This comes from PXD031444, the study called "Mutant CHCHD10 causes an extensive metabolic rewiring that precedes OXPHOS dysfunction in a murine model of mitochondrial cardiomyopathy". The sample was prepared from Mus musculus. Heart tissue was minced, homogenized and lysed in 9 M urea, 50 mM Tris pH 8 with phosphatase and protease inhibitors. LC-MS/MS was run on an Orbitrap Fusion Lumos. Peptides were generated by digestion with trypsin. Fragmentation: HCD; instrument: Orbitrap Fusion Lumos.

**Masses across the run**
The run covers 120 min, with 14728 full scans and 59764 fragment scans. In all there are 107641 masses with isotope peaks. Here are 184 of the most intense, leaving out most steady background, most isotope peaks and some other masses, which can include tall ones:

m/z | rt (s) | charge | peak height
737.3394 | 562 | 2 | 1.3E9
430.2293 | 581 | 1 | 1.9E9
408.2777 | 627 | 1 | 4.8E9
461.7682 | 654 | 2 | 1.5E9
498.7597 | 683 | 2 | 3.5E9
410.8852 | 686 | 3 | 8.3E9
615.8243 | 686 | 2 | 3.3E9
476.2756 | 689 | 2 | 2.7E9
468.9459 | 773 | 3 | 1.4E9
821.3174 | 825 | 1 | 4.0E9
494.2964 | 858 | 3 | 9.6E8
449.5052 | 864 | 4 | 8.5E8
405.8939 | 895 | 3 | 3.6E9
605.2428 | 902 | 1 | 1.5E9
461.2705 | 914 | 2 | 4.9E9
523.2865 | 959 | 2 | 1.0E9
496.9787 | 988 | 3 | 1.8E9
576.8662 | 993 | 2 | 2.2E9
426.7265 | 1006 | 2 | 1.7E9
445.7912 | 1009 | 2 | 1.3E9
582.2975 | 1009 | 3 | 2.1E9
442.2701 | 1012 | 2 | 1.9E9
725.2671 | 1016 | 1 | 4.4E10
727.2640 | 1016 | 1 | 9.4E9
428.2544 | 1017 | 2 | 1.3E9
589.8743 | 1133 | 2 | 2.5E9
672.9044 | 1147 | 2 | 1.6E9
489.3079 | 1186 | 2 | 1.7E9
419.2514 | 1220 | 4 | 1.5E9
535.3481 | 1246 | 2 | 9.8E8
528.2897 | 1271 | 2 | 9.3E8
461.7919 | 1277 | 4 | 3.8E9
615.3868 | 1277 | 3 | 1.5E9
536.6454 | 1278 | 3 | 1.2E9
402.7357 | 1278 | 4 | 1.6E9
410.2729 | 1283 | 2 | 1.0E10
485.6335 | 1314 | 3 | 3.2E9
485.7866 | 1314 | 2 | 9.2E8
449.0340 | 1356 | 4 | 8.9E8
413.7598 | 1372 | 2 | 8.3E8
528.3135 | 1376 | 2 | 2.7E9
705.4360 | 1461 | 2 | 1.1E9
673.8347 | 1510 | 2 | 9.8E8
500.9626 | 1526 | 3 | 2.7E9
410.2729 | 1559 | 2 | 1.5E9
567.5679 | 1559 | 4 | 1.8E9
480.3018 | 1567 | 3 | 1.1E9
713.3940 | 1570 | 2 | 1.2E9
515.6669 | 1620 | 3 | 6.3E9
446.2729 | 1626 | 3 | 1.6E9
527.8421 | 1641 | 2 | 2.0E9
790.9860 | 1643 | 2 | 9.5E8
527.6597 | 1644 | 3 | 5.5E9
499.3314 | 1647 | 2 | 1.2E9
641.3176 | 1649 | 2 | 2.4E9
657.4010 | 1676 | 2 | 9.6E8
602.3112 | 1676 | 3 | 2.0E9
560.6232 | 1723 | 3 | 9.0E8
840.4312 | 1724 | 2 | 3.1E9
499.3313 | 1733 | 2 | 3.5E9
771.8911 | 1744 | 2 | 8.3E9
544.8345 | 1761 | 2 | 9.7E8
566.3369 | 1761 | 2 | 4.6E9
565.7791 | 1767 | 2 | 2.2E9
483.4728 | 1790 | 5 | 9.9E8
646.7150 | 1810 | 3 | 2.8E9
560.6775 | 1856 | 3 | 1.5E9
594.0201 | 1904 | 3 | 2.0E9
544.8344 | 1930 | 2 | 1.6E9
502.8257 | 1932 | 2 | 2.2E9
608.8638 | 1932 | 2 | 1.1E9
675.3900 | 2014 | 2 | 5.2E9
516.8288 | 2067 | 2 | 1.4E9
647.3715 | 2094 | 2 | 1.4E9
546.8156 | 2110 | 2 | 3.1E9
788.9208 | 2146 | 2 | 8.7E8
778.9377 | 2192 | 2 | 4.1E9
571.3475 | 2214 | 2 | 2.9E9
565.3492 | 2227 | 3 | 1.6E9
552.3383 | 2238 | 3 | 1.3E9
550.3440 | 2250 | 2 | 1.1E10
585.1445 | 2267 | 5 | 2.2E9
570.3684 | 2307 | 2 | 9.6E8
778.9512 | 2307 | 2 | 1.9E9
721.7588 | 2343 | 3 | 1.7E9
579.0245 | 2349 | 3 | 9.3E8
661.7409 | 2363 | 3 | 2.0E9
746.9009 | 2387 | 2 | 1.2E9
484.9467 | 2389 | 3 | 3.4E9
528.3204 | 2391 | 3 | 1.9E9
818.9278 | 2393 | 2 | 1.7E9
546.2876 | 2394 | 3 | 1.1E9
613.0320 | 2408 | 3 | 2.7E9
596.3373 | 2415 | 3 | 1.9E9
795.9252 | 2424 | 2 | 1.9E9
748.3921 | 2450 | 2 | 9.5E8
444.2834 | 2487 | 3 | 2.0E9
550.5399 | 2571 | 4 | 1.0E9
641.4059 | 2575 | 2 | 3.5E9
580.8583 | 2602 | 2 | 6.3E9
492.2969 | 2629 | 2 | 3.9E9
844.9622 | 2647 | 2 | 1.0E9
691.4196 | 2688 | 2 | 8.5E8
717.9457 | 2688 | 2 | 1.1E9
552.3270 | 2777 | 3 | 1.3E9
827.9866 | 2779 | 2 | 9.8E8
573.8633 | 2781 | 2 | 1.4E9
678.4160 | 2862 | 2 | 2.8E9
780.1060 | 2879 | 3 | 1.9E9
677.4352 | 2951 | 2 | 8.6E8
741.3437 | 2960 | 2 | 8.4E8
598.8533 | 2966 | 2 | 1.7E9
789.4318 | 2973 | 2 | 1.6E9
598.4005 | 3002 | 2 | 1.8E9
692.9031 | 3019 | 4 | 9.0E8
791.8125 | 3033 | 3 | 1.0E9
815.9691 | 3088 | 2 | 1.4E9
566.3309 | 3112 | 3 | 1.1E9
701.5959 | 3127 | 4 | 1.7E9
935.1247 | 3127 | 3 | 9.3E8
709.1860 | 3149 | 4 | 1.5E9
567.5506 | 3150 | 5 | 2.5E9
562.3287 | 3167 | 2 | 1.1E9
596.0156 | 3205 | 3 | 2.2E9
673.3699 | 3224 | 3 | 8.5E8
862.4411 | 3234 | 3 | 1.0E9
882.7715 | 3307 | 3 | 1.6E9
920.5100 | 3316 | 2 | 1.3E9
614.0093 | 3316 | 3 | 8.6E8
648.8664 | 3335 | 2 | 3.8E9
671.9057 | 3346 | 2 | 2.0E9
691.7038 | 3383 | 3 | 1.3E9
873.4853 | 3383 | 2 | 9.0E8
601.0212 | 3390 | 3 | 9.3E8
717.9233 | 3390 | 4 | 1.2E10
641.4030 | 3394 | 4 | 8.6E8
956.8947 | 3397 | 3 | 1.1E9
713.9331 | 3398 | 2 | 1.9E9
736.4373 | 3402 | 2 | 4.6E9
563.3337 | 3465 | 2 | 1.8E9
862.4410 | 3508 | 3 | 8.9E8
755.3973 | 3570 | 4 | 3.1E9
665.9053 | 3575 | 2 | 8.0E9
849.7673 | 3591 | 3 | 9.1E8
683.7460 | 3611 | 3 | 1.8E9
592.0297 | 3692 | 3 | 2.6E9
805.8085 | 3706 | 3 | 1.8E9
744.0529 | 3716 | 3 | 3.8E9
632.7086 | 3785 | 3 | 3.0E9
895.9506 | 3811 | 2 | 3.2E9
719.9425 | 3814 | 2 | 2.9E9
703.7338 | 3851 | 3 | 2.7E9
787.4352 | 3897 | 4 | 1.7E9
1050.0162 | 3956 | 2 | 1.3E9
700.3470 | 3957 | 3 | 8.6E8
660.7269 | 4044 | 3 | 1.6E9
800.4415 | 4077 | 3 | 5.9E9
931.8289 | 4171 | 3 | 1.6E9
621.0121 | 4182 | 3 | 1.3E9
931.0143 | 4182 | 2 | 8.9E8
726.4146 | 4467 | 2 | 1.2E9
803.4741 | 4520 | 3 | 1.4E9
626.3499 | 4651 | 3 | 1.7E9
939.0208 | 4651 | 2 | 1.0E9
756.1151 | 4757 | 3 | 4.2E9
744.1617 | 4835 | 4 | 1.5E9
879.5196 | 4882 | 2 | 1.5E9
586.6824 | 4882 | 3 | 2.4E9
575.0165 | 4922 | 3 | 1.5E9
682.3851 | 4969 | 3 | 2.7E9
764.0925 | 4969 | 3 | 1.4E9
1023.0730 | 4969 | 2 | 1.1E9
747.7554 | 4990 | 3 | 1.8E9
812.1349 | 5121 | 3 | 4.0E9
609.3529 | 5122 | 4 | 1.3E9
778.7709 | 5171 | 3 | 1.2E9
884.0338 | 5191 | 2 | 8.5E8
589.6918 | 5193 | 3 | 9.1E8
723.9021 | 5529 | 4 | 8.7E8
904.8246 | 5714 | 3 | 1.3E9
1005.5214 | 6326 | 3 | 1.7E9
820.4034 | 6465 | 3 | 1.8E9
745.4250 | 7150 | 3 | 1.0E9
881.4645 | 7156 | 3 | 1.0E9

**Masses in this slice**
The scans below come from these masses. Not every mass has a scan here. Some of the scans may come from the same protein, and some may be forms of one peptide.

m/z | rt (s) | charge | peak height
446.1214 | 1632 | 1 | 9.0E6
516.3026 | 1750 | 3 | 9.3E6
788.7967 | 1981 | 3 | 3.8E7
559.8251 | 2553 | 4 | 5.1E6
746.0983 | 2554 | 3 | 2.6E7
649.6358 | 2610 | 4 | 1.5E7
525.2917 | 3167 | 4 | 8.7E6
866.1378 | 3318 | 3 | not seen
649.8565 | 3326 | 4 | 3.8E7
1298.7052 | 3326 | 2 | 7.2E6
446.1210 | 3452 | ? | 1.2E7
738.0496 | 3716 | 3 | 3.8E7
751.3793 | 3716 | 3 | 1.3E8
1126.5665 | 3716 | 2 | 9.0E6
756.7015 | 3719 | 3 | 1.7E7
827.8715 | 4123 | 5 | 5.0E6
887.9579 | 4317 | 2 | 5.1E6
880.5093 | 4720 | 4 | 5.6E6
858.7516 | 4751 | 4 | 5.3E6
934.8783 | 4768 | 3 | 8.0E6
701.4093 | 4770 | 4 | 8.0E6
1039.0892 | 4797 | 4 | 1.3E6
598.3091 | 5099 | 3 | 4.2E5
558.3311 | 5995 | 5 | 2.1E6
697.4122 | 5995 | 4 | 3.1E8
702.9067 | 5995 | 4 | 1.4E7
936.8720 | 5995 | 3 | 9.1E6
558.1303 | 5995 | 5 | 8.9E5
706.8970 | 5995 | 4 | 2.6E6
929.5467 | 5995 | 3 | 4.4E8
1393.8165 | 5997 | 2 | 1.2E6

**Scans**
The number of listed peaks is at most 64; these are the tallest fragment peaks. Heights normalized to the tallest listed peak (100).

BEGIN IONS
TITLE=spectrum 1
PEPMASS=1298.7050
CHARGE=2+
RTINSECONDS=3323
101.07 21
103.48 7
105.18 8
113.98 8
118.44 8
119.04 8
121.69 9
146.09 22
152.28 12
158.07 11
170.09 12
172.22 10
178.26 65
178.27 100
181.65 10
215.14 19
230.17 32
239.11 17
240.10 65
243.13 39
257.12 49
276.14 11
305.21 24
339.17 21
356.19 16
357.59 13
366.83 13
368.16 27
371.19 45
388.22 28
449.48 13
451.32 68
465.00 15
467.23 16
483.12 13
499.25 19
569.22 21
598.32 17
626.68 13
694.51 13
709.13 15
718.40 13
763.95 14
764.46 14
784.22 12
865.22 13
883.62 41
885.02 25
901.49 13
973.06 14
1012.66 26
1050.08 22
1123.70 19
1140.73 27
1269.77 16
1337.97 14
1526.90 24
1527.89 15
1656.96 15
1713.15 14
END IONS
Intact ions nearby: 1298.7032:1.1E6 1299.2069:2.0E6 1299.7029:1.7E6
Identified fragments: 101.07 immonium Q; 215.14 a2; 243.13 b2; 305.21 whole tag; 356.19 int(QQV); 371.19 b3; 451.32 y1; 499.25 b4; 598.32 b5; 883.62 y2; 885.02 y10(2+); 1012.66 y3; 1123.70 y4-NH3; 1140.73 y4; 1269.77 y5; 1526.90 y8
First choice: LEQQVDDLEGSLEQEK[+304.2071]K[+304.2071]
P(correct): 99%
From: Myosin-6 (Myh6, Q02566) (or a close relative)

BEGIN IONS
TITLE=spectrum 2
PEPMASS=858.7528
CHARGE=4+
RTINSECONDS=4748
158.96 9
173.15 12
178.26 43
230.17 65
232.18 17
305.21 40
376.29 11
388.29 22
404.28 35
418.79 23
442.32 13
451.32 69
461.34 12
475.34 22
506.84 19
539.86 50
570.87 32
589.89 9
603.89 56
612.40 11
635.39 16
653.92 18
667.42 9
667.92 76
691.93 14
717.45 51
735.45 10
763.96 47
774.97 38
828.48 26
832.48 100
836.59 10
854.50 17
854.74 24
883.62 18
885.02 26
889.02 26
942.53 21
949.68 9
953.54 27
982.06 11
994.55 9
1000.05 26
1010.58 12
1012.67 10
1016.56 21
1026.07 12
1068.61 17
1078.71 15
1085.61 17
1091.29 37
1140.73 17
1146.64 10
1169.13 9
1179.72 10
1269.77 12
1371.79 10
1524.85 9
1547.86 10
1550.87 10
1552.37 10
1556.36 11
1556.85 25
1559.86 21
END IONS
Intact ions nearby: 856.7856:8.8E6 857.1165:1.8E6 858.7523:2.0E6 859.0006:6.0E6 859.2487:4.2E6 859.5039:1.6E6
Relative to scan 1, the neutral mass is about 835.59 Da heavier. Shared peaks include that scan's y1, y2, y3, y4, y5 and y10(2+). Shifted by that mass: that scan's b2 to 1078.71 (b4 here).
Identified fragments: 305.21 whole tag; 376.29 a1; 404.28 b1; 418.79 b2(2+); 442.32 y2(2+); 451.32 y1; 475.34 b3(2+); 506.84 y3(2+); 539.86 b4(2+); 570.87 y4(2+); 603.89 b5(2+); 635.39 y5(2+); 667.92 b6(2+); 691.93 y6(2+); 717.45 b7(2+); 735.45 y7(2+); 763.96 y8(2+); 774.97 b8(2+); 828.48 y9(2+); 832.48 b9(2+); 836.59 b2; 854.50 parent-NH3(4+); 854.74 parent-NH3(4+) iso1; 883.62 y2; 885.02 y10(2+); 889.02 b10(2+); 942.53 y11(2+); 949.68 b3; 953.54 b11(2+); 982.06 b12(2+); 994.55 b18(3+); 1000.05 y12(2+); 1012.67 y3; 1016.56 b13-H2O(2+); 1078.71 b4; 1140.73 y4; 1146.64 b15(2+); 1169.13 y15-NH3(2+); 1269.77 y5
First choice: [+304.2071]-VK[+304.2071]LEQQVDDLEGSLEQEK[+304.2071]K[+304.2071]
P(correct): 99%
From: Myosin-6 (Myh6, Q02566) (or a close relative)

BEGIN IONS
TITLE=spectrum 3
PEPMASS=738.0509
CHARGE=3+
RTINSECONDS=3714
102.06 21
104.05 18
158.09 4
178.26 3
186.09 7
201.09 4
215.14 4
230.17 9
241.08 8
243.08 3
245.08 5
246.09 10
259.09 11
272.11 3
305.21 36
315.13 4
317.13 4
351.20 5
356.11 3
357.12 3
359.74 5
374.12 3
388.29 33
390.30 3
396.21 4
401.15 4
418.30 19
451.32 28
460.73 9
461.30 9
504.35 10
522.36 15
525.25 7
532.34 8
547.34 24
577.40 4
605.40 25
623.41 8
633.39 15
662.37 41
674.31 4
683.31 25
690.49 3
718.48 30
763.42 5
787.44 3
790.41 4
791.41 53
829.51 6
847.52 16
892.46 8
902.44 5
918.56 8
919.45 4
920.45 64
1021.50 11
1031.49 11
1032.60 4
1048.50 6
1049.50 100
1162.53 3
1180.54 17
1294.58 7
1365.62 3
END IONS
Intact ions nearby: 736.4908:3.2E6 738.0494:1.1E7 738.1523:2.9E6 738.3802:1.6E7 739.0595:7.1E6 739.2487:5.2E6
Identified fragments: 102.06 immonium E; 104.05 immonium M; 158.09 int(NA-CO); 186.09 int(NA); 201.09 int(AE); 241.08 int(EE-H2O); 245.08 int(ED); 246.09 int(MN); 259.09 int(EE); 305.21 whole tag; 315.13 int(NAE); 317.13 int(MNA); 356.11 int(EDE-H2O); 359.74 y4(2+); 374.12 int(EDE); 390.30 a1; 418.30 b1; 451.32 y1; 504.35 y2-H2O; 522.36 y2; 547.34 b2; 605.40 y3; 662.37 b3; 718.48 y4; 763.42 a4; 791.41 b4; 829.51 y5-H2O; 847.52 y5; 892.46 a5; 902.44 b5-H2O; 918.56 y6; 920.45 b5; 1021.50 a6; 1031.49 b6-H2O; 1032.60 y7; 1049.50 b6; 1162.53 b7-H2O; 1180.54 b7; 1294.58 b8; 1365.62 b9
First choice: [+304.2071]-LEDEEEMNAELT[-18.0106]AK[+304.2071]
P(correct): 85%
From: Myosin-6 (Myh6, Q02566) (or a close relative)

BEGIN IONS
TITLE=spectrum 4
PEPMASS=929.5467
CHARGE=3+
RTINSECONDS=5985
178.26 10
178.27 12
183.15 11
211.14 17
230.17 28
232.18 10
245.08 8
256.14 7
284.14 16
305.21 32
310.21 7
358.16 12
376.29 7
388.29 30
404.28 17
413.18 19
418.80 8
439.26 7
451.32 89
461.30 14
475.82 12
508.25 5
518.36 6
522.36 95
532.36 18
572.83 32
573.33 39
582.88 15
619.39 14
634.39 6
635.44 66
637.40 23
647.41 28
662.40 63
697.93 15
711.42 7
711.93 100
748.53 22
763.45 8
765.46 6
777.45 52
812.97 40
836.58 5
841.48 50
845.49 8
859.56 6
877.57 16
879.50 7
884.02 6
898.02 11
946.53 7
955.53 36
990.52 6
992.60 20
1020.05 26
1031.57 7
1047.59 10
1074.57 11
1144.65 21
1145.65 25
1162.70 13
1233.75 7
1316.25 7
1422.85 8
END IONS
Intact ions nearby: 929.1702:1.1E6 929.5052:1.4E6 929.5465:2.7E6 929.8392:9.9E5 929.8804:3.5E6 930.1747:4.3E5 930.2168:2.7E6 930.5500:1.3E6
Identified fragments: 245.08 int(DE); 305.21 whole tag; 358.16 int(LDE); 376.29 a1; 404.28 b1; 418.80 b2(2+); 451.32 y1; 475.82 b3(2+); 522.36 y2; 532.36 b4(2+); 582.88 b5(2+); 635.44 y3; 647.41 b6(2+); 711.93 b7(2+); 748.53 y4; 777.45 b8(2+); 812.97 b9(2+); 836.58 b2; 841.48 b10(2+); 859.56 y5-H2O; 877.57 y5; 898.02 b11(2+); 946.53 b12-H2O(2+); 955.53 b12(2+); 992.60 y6; 1020.05 b13(2+); 1162.70 y8; 1233.75 y9; 1422.85 b7
First choice: [+304.2071]-VK[+304.2071]NLTEEMAGLDEIIAK[+304.2071]
P(correct): 99%
From: Myosin-6 (Myh6, Q02566)

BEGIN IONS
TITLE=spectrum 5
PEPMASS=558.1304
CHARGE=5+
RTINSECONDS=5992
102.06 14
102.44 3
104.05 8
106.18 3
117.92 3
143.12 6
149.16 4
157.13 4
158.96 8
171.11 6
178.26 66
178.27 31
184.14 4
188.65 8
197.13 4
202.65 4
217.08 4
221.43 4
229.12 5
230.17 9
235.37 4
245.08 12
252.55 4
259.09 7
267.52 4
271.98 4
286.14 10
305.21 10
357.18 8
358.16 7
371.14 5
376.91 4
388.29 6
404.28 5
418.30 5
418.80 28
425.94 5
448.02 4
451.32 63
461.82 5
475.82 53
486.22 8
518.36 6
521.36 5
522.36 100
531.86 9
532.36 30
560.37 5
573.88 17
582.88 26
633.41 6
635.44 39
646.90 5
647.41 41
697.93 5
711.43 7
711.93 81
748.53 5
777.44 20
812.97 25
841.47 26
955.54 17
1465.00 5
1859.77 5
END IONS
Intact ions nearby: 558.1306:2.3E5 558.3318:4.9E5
Same neutral mass as scan 4, in a different charge state and at about the same time. Recurring here: scan 4's b8(2+), b9(2+), b10(2+), b12(2+), y1, y2, y3 and y4.
Identified fragments: 102.06 immonium E; 104.05 immonium M; 143.12 int(GL-CO); 171.11 int(GL); 217.08 int(DE-CO); 229.12 int(LD); 245.08 int(DE); 259.09 int(EE); 286.14 int(GLD); 305.21 whole tag; 357.18 int(AGLD); 358.16 int(LDE); 404.28 b1; 418.80 b2(2+); 451.32 y1; 475.82 b3(2+); 522.36 y2; 532.36 b4(2+); 573.88 b5-H2O(2+); 582.88 b5(2+); 635.44 y3; 647.41 b6(2+); 711.93 b7(2+); 748.53 y4; 777.44 b8(2+); 812.97 b9(2+); 841.47 b10(2+); 955.54 b12(2+)
First choice: [+304.2071]-VK[+304.2071]NLTEEMAGLDEIIAK[+304.2071]
P(correct): 99%
From: Myosin-6 (Myh6, Q02566)

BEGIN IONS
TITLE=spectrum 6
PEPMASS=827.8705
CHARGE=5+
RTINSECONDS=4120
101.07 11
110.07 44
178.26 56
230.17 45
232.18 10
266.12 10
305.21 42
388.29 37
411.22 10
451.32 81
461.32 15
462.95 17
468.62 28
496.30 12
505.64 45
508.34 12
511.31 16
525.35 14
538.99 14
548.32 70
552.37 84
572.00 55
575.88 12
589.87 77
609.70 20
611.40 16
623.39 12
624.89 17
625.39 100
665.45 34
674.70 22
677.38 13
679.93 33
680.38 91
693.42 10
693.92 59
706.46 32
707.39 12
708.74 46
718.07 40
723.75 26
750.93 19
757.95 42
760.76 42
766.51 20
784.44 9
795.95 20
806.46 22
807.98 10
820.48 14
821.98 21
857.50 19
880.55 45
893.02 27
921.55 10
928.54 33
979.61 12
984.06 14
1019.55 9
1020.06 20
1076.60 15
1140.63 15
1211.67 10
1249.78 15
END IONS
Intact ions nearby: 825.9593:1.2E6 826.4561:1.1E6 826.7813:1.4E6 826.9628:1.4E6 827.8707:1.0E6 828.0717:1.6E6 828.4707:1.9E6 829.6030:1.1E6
Identified fragments: 101.07 immonium Q; 110.07 immonium H; 266.12 int(HQ); 305.21 whole tag; 451.32 y1; 461.32 b3(2+); 462.95 b7(3+); 505.64 b8(3+); 525.35 b4(2+); 548.32 b9(3+); 552.37 y2; 572.00 b10(3+); 589.87 b5(2+); 609.70 b11(3+); 625.39 b6(2+); 665.45 y3; 677.38 int(EDK[+304.2071]); 680.38 b13(3+); 693.92 b7(2+); 706.46 y7(2+); 718.07 b14(3+); 757.95 b8(2+); 760.76 b15(3+); 784.44 b16(3+); 821.98 b9(2+); 857.50 b10(2+); 880.55 y5; 893.02 y10(2+); 928.54 y11(2+); 979.61 y6; 984.06 y12-NH3(2+); 1020.06 b13(2+); 1076.60 b14(2+); 1140.63 b15(2+); 1211.67 y16(2+); 1249.78 b6
First choice: [+304.2071]-K[+304.2071]ALQEAHQQALD[-18.0106]DLQAEEDK[+304.2071]VNTLTK[+304.2071]
P(correct): 45%
Other possibilities: [+304.2071]-K[+304.2071]ALQEAHQQALDD[-18.0106]LQAEEDK[+304.2071]VNTLTK[+304.2071] 45%
The site of the modification is ambiguous.
From: Myosin-6 (Myh6, Q02566) (or a close relative)

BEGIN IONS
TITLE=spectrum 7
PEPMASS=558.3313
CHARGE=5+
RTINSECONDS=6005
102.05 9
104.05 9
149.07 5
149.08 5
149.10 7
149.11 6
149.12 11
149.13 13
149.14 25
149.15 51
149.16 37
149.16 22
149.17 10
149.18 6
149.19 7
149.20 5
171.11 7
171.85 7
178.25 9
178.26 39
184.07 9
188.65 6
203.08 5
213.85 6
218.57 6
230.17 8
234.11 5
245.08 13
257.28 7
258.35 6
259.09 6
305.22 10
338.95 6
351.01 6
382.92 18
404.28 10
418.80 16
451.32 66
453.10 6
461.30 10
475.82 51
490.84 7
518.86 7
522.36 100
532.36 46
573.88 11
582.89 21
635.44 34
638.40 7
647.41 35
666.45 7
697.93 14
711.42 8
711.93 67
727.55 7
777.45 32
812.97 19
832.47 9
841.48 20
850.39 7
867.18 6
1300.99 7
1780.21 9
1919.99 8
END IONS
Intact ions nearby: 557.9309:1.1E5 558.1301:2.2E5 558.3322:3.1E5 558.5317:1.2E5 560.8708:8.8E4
Identified fragments: 102.05 immonium E; 104.05 immonium M; 171.11 int(GL); 203.08 int(MA); 245.08 int(DE); 259.09 int(EE); 305.22 whole tag; 404.28 b1; 418.80 b2(2+); 451.32 y1; 475.82 b3(2+); 522.36 y2; 532.36 b4(2+); 573.88 b5-H2O(2+); 582.89 b5(2+); 635.44 y3; 638.40 b6-H2O(2+); 647.41 b6(2+); 711.93 b7(2+); 777.45 b8(2+); 812.97 b9(2+); 832.47 b10-H2O(2+); 841.48 b10(2+)
First choice: [+304.2071]-VK[+304.2071]NLTEEMAGLDEIIAK[+304.2071] with an M+1 precursor
P(correct): 99%
From: Myosin-6 (Myh6, Q02566)

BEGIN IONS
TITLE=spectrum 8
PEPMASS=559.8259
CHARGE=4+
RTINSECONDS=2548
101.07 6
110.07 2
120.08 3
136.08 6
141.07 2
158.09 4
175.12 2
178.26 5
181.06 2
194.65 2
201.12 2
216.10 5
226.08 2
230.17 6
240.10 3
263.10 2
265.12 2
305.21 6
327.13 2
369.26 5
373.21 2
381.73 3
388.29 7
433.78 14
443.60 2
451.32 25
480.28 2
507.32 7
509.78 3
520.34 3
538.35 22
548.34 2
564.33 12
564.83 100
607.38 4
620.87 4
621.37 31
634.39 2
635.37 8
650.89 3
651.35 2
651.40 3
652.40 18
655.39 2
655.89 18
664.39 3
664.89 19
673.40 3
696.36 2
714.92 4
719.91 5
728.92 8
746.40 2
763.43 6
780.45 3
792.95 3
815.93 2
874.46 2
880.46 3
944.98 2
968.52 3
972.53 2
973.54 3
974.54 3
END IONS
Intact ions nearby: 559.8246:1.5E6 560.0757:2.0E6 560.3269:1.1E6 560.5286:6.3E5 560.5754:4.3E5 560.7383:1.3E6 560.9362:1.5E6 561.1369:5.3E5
Identified fragments: 101.07 immonium Q; 120.08 immonium F; 201.12 int(IS); 216.10 int(SQ); 263.10 int(FD); 305.21 whole tag; 369.26 b1(2+); 381.73 y4-H2O(2+); 433.78 b2(2+); 451.32 y1; 507.32 b3(2+); 520.34 y2-H2O; 538.35 y2; 564.83 b4(2+); 621.37 b5(2+); 634.39 y3-H2O; 635.37 y3-NH3; 652.40 y3; 655.89 b6-H2O(2+); 664.89 b6(2+); 719.91 b7-H2O(2+); 728.92 b7(2+); 763.43 y4-NH3; 780.45 y4; 792.95 b8(2+)
First choice: [+304.2071]-K[+304.2071]EFDISQQNSK[+304.2071]
P(correct): 99%
From: Myosin-6 (Myh6, Q02566)

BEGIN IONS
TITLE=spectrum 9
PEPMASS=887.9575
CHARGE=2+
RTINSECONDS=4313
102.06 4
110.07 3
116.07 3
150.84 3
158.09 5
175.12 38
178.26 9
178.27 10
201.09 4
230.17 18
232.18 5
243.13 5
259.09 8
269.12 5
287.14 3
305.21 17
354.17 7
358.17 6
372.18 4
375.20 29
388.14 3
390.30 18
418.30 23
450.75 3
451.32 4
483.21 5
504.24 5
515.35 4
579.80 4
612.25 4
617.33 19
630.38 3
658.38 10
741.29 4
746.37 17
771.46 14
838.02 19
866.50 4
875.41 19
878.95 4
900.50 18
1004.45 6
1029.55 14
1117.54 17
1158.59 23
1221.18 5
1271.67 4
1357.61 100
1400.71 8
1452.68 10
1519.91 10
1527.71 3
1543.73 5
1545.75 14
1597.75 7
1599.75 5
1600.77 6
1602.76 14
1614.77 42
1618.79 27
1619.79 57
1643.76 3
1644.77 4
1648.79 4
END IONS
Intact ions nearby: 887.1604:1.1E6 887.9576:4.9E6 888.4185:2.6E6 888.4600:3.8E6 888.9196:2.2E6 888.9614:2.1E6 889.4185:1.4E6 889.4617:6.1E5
Identified fragments: 102.06 immonium E; 158.09 y1-NH3; 175.12 y1; 201.09 int(EA); 243.13 int(LE); 259.09 int(EE); 287.14 y2-NH3; 305.21 whole tag; 354.17 int(EE[-18.0106]L); 358.17 y3-NH3; 372.18 int(LEE); 375.20 y3; 388.14 int(EEE); 390.30 a1; 418.30 b1; 483.21 int(EE[-18.0106]LE); 504.24 y4; 617.33 y5; 630.38 a3; 658.38 b3; 746.37 y6; 771.46 b4; 875.41 y7; 878.95 parent-H2O(2+); 900.50 b5; 1004.45 y8; 1029.55 b6; 1117.54 y9; 1158.59 b7; 1271.67 b8; 1357.61 y11; 1400.71 b9
First choice: [+304.2071]-IEE[-18.0106]LEEEIEAER
P(correct): 30%
Other possibilities: [+304.2071]-IEE[-18.0106]LEEELEAER 30%; [+304.2071]-IE[-18.0106]ELEEEIEAER 30%
From: Myosin-6 (Myh6, Q02566) (or a close relative)

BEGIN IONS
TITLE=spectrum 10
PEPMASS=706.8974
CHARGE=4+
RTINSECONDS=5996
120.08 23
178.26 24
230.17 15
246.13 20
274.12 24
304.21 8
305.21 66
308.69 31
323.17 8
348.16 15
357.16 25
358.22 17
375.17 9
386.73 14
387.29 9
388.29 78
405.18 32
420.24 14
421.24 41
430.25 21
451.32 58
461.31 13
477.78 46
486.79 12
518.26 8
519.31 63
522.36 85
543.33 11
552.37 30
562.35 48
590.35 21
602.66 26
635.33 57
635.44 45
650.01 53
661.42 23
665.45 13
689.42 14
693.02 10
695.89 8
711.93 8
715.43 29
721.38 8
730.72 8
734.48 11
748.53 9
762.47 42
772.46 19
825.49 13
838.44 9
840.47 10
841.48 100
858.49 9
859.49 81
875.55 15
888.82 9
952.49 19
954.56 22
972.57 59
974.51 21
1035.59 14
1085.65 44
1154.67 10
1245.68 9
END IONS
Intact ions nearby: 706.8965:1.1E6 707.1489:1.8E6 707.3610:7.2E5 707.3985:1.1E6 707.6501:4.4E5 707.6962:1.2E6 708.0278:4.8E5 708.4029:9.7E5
Identified fragments: 305.21 whole tag; 451.32 y1; 522.36 y2; 635.44 y3; 711.93 b7(2+); 748.53 y4; 841.48 b10(2+); 974.51 b12(2+)
First choice: [+304.2071]-VK[+304.2071]NLTEEMAGLDEIIAK[+304.2071], carrying a calcium ion in place of two protons (+37.947 Da) at an undetermined site
P(correct): 40%
From: Myosin-6 (Myh6, Q02566), if the peptide is right

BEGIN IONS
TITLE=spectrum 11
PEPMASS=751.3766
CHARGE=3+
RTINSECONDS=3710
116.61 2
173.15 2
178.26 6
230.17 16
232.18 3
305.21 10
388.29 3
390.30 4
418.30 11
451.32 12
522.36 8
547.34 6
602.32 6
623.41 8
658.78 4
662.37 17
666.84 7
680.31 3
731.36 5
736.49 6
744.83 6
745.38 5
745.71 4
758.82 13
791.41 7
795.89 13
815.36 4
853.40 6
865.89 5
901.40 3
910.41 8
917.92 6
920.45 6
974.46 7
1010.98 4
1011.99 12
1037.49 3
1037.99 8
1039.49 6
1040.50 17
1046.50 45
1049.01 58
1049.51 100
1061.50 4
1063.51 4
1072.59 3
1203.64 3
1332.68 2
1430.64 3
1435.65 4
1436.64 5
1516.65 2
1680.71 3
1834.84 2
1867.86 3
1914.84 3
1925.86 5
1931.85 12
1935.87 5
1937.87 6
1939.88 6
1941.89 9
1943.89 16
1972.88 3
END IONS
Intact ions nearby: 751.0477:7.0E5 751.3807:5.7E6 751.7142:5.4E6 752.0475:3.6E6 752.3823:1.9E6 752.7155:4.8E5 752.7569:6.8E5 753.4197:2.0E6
Relative to scan 3, this peptide measures about 39.98 Da heavier. Shared peaks include that scan's b1, b2, b3, b4, b5, b6, y1 and y2. Moved by the same mass: that scan's y7 to 1072.59.
Identified fragments: 305.21 whole tag; 390.30 a1; 418.30 b1; 451.32 y1; 522.36 y2; 547.34 b2; 602.32 y8(2+); 623.41 y3; 662.37 b3; 666.84 y9(2+); 731.36 y10(2+); 736.49 y4; 745.71 parent-NH3(3+); 791.41 b4; 795.89 y11(2+); 853.40 y12(2+); 917.92 y13(2+); 920.45 b5; 1049.51 b6; 1072.59 y7; 1203.64 y8; 1332.68 y9; 1516.65 b10; 1834.84 y13
First choice: [+304.2071]-LEDEEEMNAELTAK[+304.2071], carrying a sodium ion in place of a proton (+21.982 Da) at an undetermined site
P(correct): 90%
From: Myosin-6 (Myh6, Q02566) (or a close relative)

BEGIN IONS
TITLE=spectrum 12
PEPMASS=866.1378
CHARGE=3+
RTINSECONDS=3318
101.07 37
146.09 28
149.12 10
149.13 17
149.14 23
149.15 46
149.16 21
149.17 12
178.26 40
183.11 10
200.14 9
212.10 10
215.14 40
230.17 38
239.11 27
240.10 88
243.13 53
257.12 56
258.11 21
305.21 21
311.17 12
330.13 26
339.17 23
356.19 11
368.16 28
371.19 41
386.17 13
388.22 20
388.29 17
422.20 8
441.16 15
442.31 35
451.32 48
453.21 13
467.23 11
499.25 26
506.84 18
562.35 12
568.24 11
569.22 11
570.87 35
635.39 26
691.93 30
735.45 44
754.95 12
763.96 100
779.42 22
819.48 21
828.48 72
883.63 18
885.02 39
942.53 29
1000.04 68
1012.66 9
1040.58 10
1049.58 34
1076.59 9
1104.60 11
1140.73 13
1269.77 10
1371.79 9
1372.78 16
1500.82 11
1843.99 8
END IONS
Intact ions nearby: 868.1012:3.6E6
The same neutral mass as scan 1, at another charge and at about the same time. Shared peaks include that scan's b3, b4, y1, y2, y3, y4, y5 and y10(2+).
Identified fragments: 101.07 immonium Q; 215.14 a2; 240.10 int(EQ-H2O); 243.13 b2; 257.12 int(QQ); 258.11 int(EQ); 305.21 whole tag; 330.13 int(VDD); 356.19 int(QQV); 368.16 int(EQQ-H2O); 371.19 b3; 386.17 int(EQQ); 442.31 y2(2+); 451.32 y1; 499.25 b4; 506.84 y3(2+); 562.35 y4-NH3(2+); 570.87 y4(2+); 635.39 y5(2+); 691.93 y6(2+); 735.45 y7(2+); 754.95 y8-H2O(2+); 763.96 y8(2+); 819.48 y9-H2O(2+); 828.48 y9(2+); 883.63 y2; 885.02 y10(2+); 942.53 y11(2+); 1000.04 y12(2+); 1012.66 y3; 1040.58 y13-H2O(2+); 1049.58 y13(2+); 1104.60 y14-H2O(2+); 1140.73 y4; 1269.77 y5
First choice: LEQQVDDLEGSLEQEK[+304.2071]K[+304.2071]
P(correct): 99%
From: Myosin-6 (Myh6, Q02566) (or a close relative)

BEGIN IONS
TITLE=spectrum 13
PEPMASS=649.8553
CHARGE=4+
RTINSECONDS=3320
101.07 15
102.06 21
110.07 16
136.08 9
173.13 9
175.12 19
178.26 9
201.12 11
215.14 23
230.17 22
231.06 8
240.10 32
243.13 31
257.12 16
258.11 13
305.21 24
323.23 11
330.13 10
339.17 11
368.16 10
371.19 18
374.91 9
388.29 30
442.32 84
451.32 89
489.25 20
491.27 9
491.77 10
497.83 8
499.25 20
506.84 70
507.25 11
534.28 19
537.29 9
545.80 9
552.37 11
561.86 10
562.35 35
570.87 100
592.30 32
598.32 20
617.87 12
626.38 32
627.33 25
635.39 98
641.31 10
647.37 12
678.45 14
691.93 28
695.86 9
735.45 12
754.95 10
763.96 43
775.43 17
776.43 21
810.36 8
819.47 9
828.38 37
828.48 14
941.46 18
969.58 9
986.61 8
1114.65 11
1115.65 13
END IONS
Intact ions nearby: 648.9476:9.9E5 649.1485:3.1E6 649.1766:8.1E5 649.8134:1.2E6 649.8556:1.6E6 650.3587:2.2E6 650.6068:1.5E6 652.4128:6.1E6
The same neutral mass as scan 12, in a different charge state and at about the same time. Shared peaks include scan 12's y2(2+), y3(2+), y4(2+), y5(2+), y6(2+), y7(2+), y8(2+) and y9(2+).
Identified fragments: 101.07 immonium Q; 102.06 immonium E; 173.13 int(SL-CO); 201.12 int(SL); 215.14 a2; 231.06 int(DD); 240.10 int(EQ-H2O); 243.13 b2; 257.12 int(QQ); 258.11 int(EQ); 305.21 whole tag; 330.13 int(VDD); 371.19 b3; 442.32 y2(2+); 451.32 y1; 497.83 y3-H2O(2+); 499.25 b4; 506.84 y3(2+); 561.86 y4-H2O(2+); 562.35 y4-NH3(2+); 570.87 y4(2+); 598.32 b5; 626.38 y5-H2O(2+); 635.39 y5(2+); 691.93 y6(2+); 735.45 y7(2+); 754.95 y8-H2O(2+); 763.96 y8(2+); 810.36 b7-H2O; 819.47 y9-H2O(2+); 828.38 b7; 828.48 y9(2+); 941.46 b8
First choice: LEQQVDDLEGSLEQEK[+304.2071]K[+304.2071]
P(correct): 99%
From: Myosin-6 (Myh6, Q02566) (or a close relative)

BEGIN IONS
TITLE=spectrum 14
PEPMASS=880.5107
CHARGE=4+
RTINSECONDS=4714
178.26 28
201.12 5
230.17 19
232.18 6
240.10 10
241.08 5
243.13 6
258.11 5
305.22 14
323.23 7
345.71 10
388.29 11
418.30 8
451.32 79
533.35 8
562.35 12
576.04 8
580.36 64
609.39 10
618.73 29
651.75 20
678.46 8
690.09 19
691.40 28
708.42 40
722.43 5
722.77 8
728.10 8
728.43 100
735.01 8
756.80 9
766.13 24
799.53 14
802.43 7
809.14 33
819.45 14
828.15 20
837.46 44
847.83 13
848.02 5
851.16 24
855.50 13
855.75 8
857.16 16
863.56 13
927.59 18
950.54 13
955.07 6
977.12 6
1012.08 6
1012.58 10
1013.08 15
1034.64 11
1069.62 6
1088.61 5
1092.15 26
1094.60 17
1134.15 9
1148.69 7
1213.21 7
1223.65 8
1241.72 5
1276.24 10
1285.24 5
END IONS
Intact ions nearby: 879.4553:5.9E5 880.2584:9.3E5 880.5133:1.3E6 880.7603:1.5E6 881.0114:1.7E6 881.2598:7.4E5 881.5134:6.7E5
Identified fragments: 201.12 int(SL); 240.10 int(EQ-H2O); 243.13 int(LE); 258.11 int(EQ); 305.22 whole tag; 345.71 y3-H2O(2+); 451.32 y1; 533.35 b6(3+); 562.35 y2-H2O; 576.04 b7(3+); 580.36 y2; 618.73 b8(3+); 651.75 b9(3+); 678.46 b4(2+); 690.09 b10(3+); 691.40 y3-NH3; 708.42 y3; 728.43 b11(3+); 735.01 b5(2+); 766.13 b12(3+); 799.53 b6(2+); 809.14 b13(3+); 819.45 y4-H2O; 828.15 b14(3+); 837.46 y4; 857.16 b15(3+); 863.56 b7(2+); 927.59 b8(2+); 950.54 y5; 977.12 b9(2+); 1034.64 b10(2+); 1092.15 b11(2+); 1094.60 y7; 1148.69 b12(2+); 1213.21 b13(2+); 1223.65 y8; 1241.72 b14(2+); 1276.24 b15-H2O(2+); 1285.24 b15(2+)
First choice: [+304.2071]-SK[+304.2071]VK[+304.2071]LEQQVDDLEGSLEQEK[+304.2071]
P(correct): 99%
From: Myosin-6 (Myh6, Q02566)

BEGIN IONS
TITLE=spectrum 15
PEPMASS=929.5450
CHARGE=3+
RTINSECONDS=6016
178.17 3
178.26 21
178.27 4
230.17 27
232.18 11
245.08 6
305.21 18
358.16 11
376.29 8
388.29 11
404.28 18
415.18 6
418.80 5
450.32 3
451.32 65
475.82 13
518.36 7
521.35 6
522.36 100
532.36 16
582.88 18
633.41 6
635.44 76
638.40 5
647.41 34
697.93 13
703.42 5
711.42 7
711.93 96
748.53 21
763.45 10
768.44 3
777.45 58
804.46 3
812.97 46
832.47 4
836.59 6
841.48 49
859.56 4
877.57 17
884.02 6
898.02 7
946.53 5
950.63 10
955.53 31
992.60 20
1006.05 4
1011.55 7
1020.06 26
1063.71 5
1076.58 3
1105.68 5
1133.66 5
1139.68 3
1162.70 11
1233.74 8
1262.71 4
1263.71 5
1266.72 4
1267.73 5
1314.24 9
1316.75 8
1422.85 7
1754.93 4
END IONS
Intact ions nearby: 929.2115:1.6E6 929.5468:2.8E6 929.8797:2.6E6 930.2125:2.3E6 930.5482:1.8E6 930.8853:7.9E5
Same neutral mass as scan 5, in a different charge state and at about the same time. The peaks in common include scan 5's b8(2+), b9(2+), b10(2+), b12(2+), y1, y2, y3 and y4.
Identified fragments: 245.08 int(DE); 305.21 whole tag; 358.16 int(LDE); 376.29 a1; 404.28 b1; 415.18 int(GLDE); 418.80 b2(2+); 451.32 y1; 475.82 b3(2+); 522.36 y2; 532.36 b4(2+); 582.88 b5(2+); 635.44 y3; 638.40 b6-H2O(2+); 647.41 b6(2+); 703.42 b7-NH3(2+); 711.93 b7(2+); 748.53 y4; 768.44 b8-H2O(2+); 777.45 b8(2+); 804.46 b9-NH3(2+); 812.97 b9(2+); 832.47 b10-H2O(2+); 836.59 b2; 841.48 b10(2+); 859.56 y5-H2O; 877.57 y5; 898.02 b11(2+); 946.53 b12-H2O(2+); 950.63 b3; 955.53 b12(2+); 992.60 y6; 1011.55 b13-NH3(2+); 1020.06 b13(2+); 1063.71 b4; 1105.68 y7; 1162.70 y8; 1233.74 y9; 1422.85 b7
First choice: [+304.2071]-VK[+304.2071]NLTEEMAGLDEIIAK[+304.2071]
P(correct): 99%
From: Myosin-6 (Myh6, Q02566)

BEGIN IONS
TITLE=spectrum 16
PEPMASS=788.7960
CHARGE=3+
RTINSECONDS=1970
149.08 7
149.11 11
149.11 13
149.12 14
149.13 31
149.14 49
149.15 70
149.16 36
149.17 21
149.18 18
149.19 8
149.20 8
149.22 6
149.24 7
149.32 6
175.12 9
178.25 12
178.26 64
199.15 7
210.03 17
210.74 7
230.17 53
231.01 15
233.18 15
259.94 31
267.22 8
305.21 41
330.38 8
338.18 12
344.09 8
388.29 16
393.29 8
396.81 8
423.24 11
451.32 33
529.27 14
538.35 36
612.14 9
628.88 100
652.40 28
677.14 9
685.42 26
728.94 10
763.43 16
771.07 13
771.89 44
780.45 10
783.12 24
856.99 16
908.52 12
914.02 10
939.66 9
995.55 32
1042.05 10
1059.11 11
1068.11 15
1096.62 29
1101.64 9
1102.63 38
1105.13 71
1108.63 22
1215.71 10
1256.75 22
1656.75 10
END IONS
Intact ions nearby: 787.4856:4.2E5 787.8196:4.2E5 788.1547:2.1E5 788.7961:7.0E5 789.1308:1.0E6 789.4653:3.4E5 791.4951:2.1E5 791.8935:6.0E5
Against scan 8, this peptide measures about 128.09 Da heavier. The peaks in common include that scan's y1, y2 and y3. Shifted by that mass, divided by the ion's charge: that scan's b4(2+) to 628.88 (b5(2+) here), b5(2+) to 685.42 (b6(2+) here), b6(2+) to 728.94 (b7(2+) here), b8(2+) to 856.99 (b9(2+) here).
Identified fragments: 305.21 whole tag; 451.32 y1; 538.35 y2; 628.88 b5(2+); 652.40 y3; 685.42 b6(2+); 728.94 b7(2+); 763.43 y4-NH3; 783.12 parent-NH3(3+); 856.99 b9(2+); 908.52 y5; 914.02 b10(2+); 995.55 y6; 1108.63 y7; 1256.75 b5
First choice: [+304.2071]-KK[+304.2071]EFDISQQNSK[+304.2071]
P(correct): 75%
Other possibilities: K[+304.2071]K[+304.2071]EFDISQQNSK[+304.2071] 20%
The site of the modification is ambiguous.
From: Myosin-6 (Myh6, Q02566)

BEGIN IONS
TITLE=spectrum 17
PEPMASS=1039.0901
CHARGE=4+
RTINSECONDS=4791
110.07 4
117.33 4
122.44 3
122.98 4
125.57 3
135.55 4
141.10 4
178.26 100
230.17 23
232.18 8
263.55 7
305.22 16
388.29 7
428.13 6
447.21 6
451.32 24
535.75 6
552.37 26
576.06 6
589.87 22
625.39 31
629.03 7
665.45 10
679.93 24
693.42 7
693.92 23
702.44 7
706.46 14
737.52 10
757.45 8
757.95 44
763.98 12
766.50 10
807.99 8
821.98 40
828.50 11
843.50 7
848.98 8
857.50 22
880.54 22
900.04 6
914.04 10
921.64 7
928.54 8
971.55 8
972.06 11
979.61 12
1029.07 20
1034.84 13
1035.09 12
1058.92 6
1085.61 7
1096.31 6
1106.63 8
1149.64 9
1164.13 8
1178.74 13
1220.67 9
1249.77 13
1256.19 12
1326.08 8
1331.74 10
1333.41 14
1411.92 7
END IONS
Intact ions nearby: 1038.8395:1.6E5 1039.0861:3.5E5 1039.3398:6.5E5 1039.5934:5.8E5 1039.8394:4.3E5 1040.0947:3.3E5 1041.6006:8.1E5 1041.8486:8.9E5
Identified fragments: 110.07 immonium H; 305.22 whole tag; 451.32 y1; 552.37 y2; 589.87 b5(2+); 625.39 b6(2+); 665.45 y3; 693.92 b7(2+); 706.46 y7(2+); 737.52 b1; 757.95 b8(2+); 763.98 y8(2+); 766.50 y4; 821.98 b9(2+); 828.50 y9(2+); 848.98 b10-NH3(2+); 857.50 b10(2+); 880.54 y5; 914.04 b11(2+); 921.64 b3; 928.54 y11(2+); 971.55 b12(2+); 972.06 b12(2+) iso1; 979.61 y6; 1029.07 b13(2+); 1034.84 parent-NH3(4+); 1035.09 parent-NH3(4+) iso1; 1058.92 b20(3+); 1085.61 b14(2+); 1106.63 y14(2+); 1149.64 b15(2+); 1164.13 y15(2+); 1178.74 b5; 1220.67 y16(2+); 1249.77 b6; 1256.19 y17(2+); 1411.92 y7
First choice: [+304.2071]-K[+304.2071]ALQEAHQQALDDLQAEEDK[+304.2071]VNTLTK[+304.2071]
P(correct): 99%
From: Myosin-6 (Myh6, Q02566) (or a close relative)

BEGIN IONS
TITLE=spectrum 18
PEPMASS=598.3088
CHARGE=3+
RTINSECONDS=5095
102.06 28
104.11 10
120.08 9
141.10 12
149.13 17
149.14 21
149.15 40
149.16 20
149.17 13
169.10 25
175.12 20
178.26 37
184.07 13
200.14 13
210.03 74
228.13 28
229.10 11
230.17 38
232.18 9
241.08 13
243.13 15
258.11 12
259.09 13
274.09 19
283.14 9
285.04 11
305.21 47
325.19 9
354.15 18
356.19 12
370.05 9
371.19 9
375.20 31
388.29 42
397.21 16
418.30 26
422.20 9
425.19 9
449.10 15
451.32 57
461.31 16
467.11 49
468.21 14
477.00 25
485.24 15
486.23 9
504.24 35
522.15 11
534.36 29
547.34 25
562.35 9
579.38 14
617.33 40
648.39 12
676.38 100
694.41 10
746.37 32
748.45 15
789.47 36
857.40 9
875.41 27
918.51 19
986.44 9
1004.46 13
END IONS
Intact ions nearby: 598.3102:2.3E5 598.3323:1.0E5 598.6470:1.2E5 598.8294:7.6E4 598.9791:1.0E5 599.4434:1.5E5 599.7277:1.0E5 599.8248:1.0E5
Identified fragments: 102.06 immonium E; 175.12 y1; 305.21 whole tag; 375.20 y3; 418.30 b1; 486.23 y4-H2O; 504.24 y4; 547.34 b2; 617.33 y5; 648.39 a3; 676.38 b3; 746.37 y6; 789.47 b4; 857.40 y7-H2O; 875.41 y7; 918.51 b5; 986.44 y8-H2O; 1004.46 y8
First choice: [+304.2071]-IEELEEEIEAER
P(correct): 50%
Other possibilities: [+304.2071]-IEELEEELEAER 50%
I/L variants: identical fragment masses.
From: Myosin-6 (Myh6, Q02566) (or a close relative)

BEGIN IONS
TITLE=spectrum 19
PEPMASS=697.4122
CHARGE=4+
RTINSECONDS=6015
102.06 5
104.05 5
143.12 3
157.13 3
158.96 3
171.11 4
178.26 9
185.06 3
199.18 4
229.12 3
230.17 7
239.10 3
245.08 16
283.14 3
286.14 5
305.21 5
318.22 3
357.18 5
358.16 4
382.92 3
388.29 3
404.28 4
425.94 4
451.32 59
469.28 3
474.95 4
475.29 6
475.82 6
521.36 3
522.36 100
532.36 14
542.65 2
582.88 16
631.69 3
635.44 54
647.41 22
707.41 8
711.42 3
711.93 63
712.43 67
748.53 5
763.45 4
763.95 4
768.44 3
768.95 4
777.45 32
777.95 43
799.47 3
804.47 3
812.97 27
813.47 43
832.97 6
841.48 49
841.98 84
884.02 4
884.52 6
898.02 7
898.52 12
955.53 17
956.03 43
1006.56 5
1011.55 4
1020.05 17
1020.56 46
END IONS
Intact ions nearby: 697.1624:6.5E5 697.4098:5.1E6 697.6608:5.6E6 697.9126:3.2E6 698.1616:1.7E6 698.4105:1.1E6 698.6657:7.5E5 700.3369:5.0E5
The same neutral mass as scan 4, at another charge and at about the same time. Shared peaks include scan 4's b10(2+), b11(2+), b12(2+), b13(2+), y1, y2, y3 and y4.
Identified fragments: 102.06 immonium E; 104.05 immonium M; 143.12 int(GL-CO); 171.11 int(GL); 229.12 int(LD); 245.08 int(DE); 286.14 int(GLD); 305.21 whole tag; 318.22 y3(2+); 357.18 int(AGLD); 358.16 int(LDE); 404.28 b1; 451.32 y1; 475.82 b3(2+); 522.36 y2; 532.36 b4(2+); 582.88 b5(2+); 635.44 y3; 647.41 b6(2+); 711.93 b7(2+); 712.43 b7(2+) iso1; 748.53 y4; 768.44 b8-H2O(2+); 768.95 b8-H2O(2+) iso1; 777.45 b8(2+); 777.95 b8(2+) iso1; 812.97 b9(2+); 813.47 b9(2+) iso1; 841.48 b10(2+); 841.98 b10(2+) iso1; 898.02 b11(2+); 898.52 b11(2+) iso1; 955.53 b12(2+); 1011.55 b13-NH3(2+); 1020.05 b13(2+)
First choice: [+304.2071]-VK[+304.2071]NLTEEMAGLDEIIAK[+304.2071]
P(correct): 99%
From: Myosin-6 (Myh6, Q02566)

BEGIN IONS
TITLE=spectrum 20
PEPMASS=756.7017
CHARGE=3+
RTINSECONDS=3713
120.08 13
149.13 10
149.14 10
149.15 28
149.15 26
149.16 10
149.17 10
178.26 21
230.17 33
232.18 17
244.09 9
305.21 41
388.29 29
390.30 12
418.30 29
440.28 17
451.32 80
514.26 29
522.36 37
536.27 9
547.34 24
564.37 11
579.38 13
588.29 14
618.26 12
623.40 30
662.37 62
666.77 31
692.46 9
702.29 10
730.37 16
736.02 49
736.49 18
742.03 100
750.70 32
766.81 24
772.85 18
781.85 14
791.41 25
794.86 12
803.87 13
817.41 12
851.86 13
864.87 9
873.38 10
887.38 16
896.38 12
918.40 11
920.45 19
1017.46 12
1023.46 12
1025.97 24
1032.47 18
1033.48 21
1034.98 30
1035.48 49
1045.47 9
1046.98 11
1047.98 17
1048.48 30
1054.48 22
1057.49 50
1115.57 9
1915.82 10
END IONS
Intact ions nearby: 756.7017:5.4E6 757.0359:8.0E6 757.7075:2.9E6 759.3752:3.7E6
Compared with scan 11, this peptide measures about 15.98 Da heavier. Shared peaks include scan 11's b1, b2, b3, b4, y1, y2, y3 and y4. Shifted by that mass, divided by the ion's charge: scan 11's y11(2+) to 803.87.
Identified fragments: 305.21 whole tag; 390.30 a1; 418.30 b1; 451.32 y1; 522.36 y2; 547.34 b2; 623.40 y3; 662.37 b3; 736.49 y4; 750.70 parent-H2O(3+); 791.41 b4; 794.86 y11-H2O(2+); 803.87 y11(2+)
First choice: [+304.2071]-LEDEEEMNAELTAK[+304.2071], carrying a calcium ion in place of two protons (+37.947 Da) at an undetermined site
P(correct): 90%
From: Myosin-6 (Myh6, Q02566) (or a close relative)

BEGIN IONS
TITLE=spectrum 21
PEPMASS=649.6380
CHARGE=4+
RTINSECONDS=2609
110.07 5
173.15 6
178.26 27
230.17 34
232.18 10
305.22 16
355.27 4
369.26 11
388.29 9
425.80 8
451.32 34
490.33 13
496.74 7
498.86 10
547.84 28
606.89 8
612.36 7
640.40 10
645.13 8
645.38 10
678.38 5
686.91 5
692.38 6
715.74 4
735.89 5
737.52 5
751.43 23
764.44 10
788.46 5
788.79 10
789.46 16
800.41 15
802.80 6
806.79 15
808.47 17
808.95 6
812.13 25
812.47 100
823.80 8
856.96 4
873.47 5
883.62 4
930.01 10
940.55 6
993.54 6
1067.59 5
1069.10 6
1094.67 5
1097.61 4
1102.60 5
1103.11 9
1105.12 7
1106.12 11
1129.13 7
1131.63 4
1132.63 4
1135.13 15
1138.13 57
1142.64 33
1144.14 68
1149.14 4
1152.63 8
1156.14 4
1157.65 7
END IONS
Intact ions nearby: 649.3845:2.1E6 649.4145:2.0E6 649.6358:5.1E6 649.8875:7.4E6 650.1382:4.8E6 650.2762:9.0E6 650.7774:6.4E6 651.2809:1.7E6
Identified fragments: 305.22 whole tag; 369.26 b1(2+); 425.80 b2(2+); 451.32 y1; 490.33 b3(2+); 498.86 y3(2+); 547.84 b4(2+); 606.89 y5(2+); 612.36 b5(2+); 645.13 parent-H2O(4+); 645.38 parent-NH3(4+); 686.91 y6(2+); 692.38 b6(2+); 715.74 b10(3+); 735.89 b7(2+); 737.52 b1; 751.43 y7(2+); 800.41 b8(2+); 808.95 y8(2+); 856.96 b9(2+); 873.47 y9(2+); 883.62 y2; 930.01 y10(2+); 1094.67 b4
First choice: [+304.2071]-K[+304.2071]LEDEC[+57.0215]SELK[+304.2071]K[+304.2071]
P(correct): 99%
From: Myosin-6 (Myh6, Q02566) (or a close relative)

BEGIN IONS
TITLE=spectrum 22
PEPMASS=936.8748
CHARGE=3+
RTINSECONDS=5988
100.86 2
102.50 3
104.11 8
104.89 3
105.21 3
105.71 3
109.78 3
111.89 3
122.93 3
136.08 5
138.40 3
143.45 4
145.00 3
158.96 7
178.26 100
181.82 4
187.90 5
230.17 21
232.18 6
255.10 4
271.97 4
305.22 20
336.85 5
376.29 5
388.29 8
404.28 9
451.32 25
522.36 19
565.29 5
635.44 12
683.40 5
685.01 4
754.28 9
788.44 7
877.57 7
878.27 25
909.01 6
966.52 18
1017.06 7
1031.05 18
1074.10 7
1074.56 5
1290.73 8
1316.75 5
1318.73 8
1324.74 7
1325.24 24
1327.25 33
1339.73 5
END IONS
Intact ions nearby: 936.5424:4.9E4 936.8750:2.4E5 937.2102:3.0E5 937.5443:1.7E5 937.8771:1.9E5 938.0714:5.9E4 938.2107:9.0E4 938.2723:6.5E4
Compared with scan 19, the neutral mass is about 21.98 Da heavier. The peaks in common include scan 19's b1, y1, y2 and y3. Shifted by that mass, divided by the ion's charge: that scan's b8(2+) to 788.44, b11(2+) to 909.01, b12(2+) to 966.52, b13(2+) to 1031.05.
Identified fragments: 305.22 whole tag; 376.29 a1; 404.28 b1; 451.32 y1; 522.36 y2; 635.44 y3; 788.44 b8(2+); 877.57 y5; 909.01 b11(2+); 966.52 b12(2+); 1031.05 b13(2+)
First choice: [+304.2071]-VK[+304.2071]NLTEEMAGLDEIIAK[+304.2071] with a sodium ion in place of a proton (+21.982 Da); the site is not settled
P(correct): 90%
From: Myosin-6 (Myh6, Q02566)

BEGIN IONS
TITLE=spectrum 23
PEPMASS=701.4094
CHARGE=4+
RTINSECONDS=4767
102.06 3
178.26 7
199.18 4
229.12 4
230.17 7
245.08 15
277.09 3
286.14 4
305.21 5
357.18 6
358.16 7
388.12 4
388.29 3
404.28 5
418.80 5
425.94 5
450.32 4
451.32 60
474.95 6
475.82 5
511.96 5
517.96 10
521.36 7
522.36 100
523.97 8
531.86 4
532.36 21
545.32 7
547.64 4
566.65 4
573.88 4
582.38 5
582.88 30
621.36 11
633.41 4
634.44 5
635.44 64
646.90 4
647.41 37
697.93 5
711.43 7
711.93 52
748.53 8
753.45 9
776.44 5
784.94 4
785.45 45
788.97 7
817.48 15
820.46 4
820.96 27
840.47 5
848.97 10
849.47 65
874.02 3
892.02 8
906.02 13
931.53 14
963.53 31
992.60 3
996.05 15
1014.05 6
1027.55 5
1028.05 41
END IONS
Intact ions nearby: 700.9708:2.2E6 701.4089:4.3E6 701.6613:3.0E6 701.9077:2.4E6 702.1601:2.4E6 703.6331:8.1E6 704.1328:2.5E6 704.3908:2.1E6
Compared with scan 19, this peptide measures about 15.99 Da heavier. Recurring here: scan 19's b4(2+), b5(2+), b6(2+), b7(2+), y1, y2, y3 and y4. Shifted by that mass, divided by the ion's charge: that scan's b8(2+) to 785.45, b9(2+) to 820.96, b10(2+) to 849.47, b11(2+) to 906.02, b12(2+) to 963.53.
Identified fragments: 102.06 immonium E; 229.12 int(LD); 245.08 int(DE); 277.09 int(EM[+15.9949]); 286.14 int(GLD); 305.21 whole tag; 357.18 int(AGLD); 358.16 int(LDE); 404.28 b1; 418.80 b2(2+); 451.32 y1; 475.82 b3(2+); 522.36 y2; 532.36 b4(2+); 573.88 b5-H2O(2+); 582.88 b5(2+); 635.44 y3; 647.41 b6(2+); 711.93 b7(2+); 748.53 y4; 776.44 b8-H2O(2+); 785.45 b8(2+); 820.96 b9(2+); 840.47 b10-H2O(2+); 849.47 b10(2+); 906.02 b11(2+); 963.53 b12(2+); 992.60 y6; 1028.05 b13(2+)
First choice: [+304.2071]-VK[+304.2071]NLTEEM[+15.9949]AGLDEIIAK[+304.2071]
P(correct): 99%
From: Myosin-6 (Myh6, Q02566)

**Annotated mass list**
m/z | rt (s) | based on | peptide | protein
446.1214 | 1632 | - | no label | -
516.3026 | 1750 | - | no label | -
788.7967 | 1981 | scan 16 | [+304.2071]-KK[+304.2071]EFDISQQNSK[+304.2071] (site uncertain) | Myh6
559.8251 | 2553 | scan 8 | [+304.2071]-K[+304.2071]EFDISQQNSK[+304.2071] | Myh6
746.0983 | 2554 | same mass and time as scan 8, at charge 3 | [+304.2071]-K[+304.2071]EFDISQQNSK[+304.2071] | Myh6
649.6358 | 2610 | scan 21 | [+304.2071]-K[+304.2071]LEDEC[+57.0215]SELK[+304.2071]K[+304.2071] | Myh6 (or a close relative)
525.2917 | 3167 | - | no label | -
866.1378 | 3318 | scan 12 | LEQQVDDLEGSLEQEK[+304.2071]K[+304.2071] | Myh6 (or a close relative)
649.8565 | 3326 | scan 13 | LEQQVDDLEGSLEQEK[+304.2071]K[+304.2071] | Myh6 (or a close relative)
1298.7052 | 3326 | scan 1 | LEQQVDDLEGSLEQEK[+304.2071]K[+304.2071] | Myh6 (or a close relative)
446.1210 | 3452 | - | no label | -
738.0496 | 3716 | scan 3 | [+304.2071]-LEDEEEMNAELT[-18.0106]AK[+304.2071] | Myh6 (or a close relative)
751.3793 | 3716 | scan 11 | [+304.2071]-LEDEEEMNAELTAK[+304.2071] with a sodium ion in place of a proton (+21.982 Da); the site is not settled | Myh6 (or a close relative)
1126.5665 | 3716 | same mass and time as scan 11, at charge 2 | [+304.2071]-LEDEEEMNAELTAK[+304.2071] + a sodium ion in place of a proton (+21.982 Da) (site open) | Myh6 (or a close relative)
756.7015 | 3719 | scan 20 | [+304.2071]-LEDEEEMNAELTAK[+304.2071], carrying a calcium ion in place of two protons (+37.947 Da) at an undetermined site | Myh6 (or a close relative)
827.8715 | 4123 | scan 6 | [+304.2071]-K[+304.2071]ALQEAHQQALD[-18.0106]DLQAEEDK[+304.2071]VNTLTK[+304.2071] (site uncertain) | Myh6 (or a close relative)
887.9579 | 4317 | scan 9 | [+304.2071]-IEE[-18.0106]LEEEIEAER (site uncertain) | Myh6 (or a close relative)
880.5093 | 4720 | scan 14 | [+304.2071]-SK[+304.2071]VK[+304.2071]LEQQVDDLEGSLEQEK[+304.2071] | Myh6
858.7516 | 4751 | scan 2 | [+304.2071]-VK[+304.2071]LEQQVDDLEGSLEQEK[+304.2071]K[+304.2071] | Myh6 (or a close relative)
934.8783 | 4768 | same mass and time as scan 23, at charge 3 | [+304.2071]-VK[+304.2071]NLTEEM[+15.9949]AGLDEIIAK[+304.2071] | Myh6
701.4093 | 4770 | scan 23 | [+304.2071]-VK[+304.2071]NLTEEM[+15.9949]AGLDEIIAK[+304.2071] | Myh6
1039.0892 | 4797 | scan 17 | [+304.2071]-K[+304.2071]ALQEAHQQALDDLQAEEDK[+304.2071]VNTLTK[+304.2071] | Myh6 (or a close relative)
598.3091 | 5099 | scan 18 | [+304.2071]-IEELEEEIEAER (I or L uncertain) | Myh6 (or a close relative)
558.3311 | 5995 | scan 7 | [+304.2071]-VK[+304.2071]NLTEEMAGLDEIIAK[+304.2071] with an M+1 precursor | Myh6
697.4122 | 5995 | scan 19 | [+304.2071]-VK[+304.2071]NLTEEMAGLDEIIAK[+304.2071] | Myh6
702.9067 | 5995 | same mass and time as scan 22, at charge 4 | [+304.2071]-VK[+304.2071]NLTEEMAGLDEIIAK[+304.2071] with a sodium ion in place of a proton (+21.982 Da); the site is not settled | Myh6
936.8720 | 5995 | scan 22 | [+304.2071]-VK[+304.2071]NLTEEMAGLDEIIAK[+304.2071] and a sodium ion in place of a proton (+21.982 Da), position not fixed by the fragments | Myh6
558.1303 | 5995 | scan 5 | [+304.2071]-VK[+304.2071]NLTEEMAGLDEIIAK[+304.2071] | Myh6
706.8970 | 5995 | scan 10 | [+304.2071]-VK[+304.2071]NLTEEMAGLDEIIAK[+304.2071] and a calcium ion in place of two protons (+37.947 Da), position not fixed by the fragments (only a guess) | Myh6, if the peptide is right
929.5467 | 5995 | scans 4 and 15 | [+304.2071]-VK[+304.2071]NLTEEMAGLDEIIAK[+304.2071] | Myh6
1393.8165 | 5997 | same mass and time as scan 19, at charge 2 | [+304.2071]-VK[+304.2071]NLTEEMAGLDEIIAK[+304.2071] | Myh6

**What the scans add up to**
- Scans 1, 2, 3, 4, 5, 6, 7, 8, 9, 11, 12, 13, 14, 15, 16, 17, 18, 19, 20, 21, 22 and 23: 10 peptides of Myosin-6 (Myh6, Q02566). These scans cover residues 928-941, 944-954, 977-993, 999-1045, 1084-1095 and 1117-1128 of its 1938 residues. 6 of the peptides could also come from a close relative. Scan 10 may belong here too.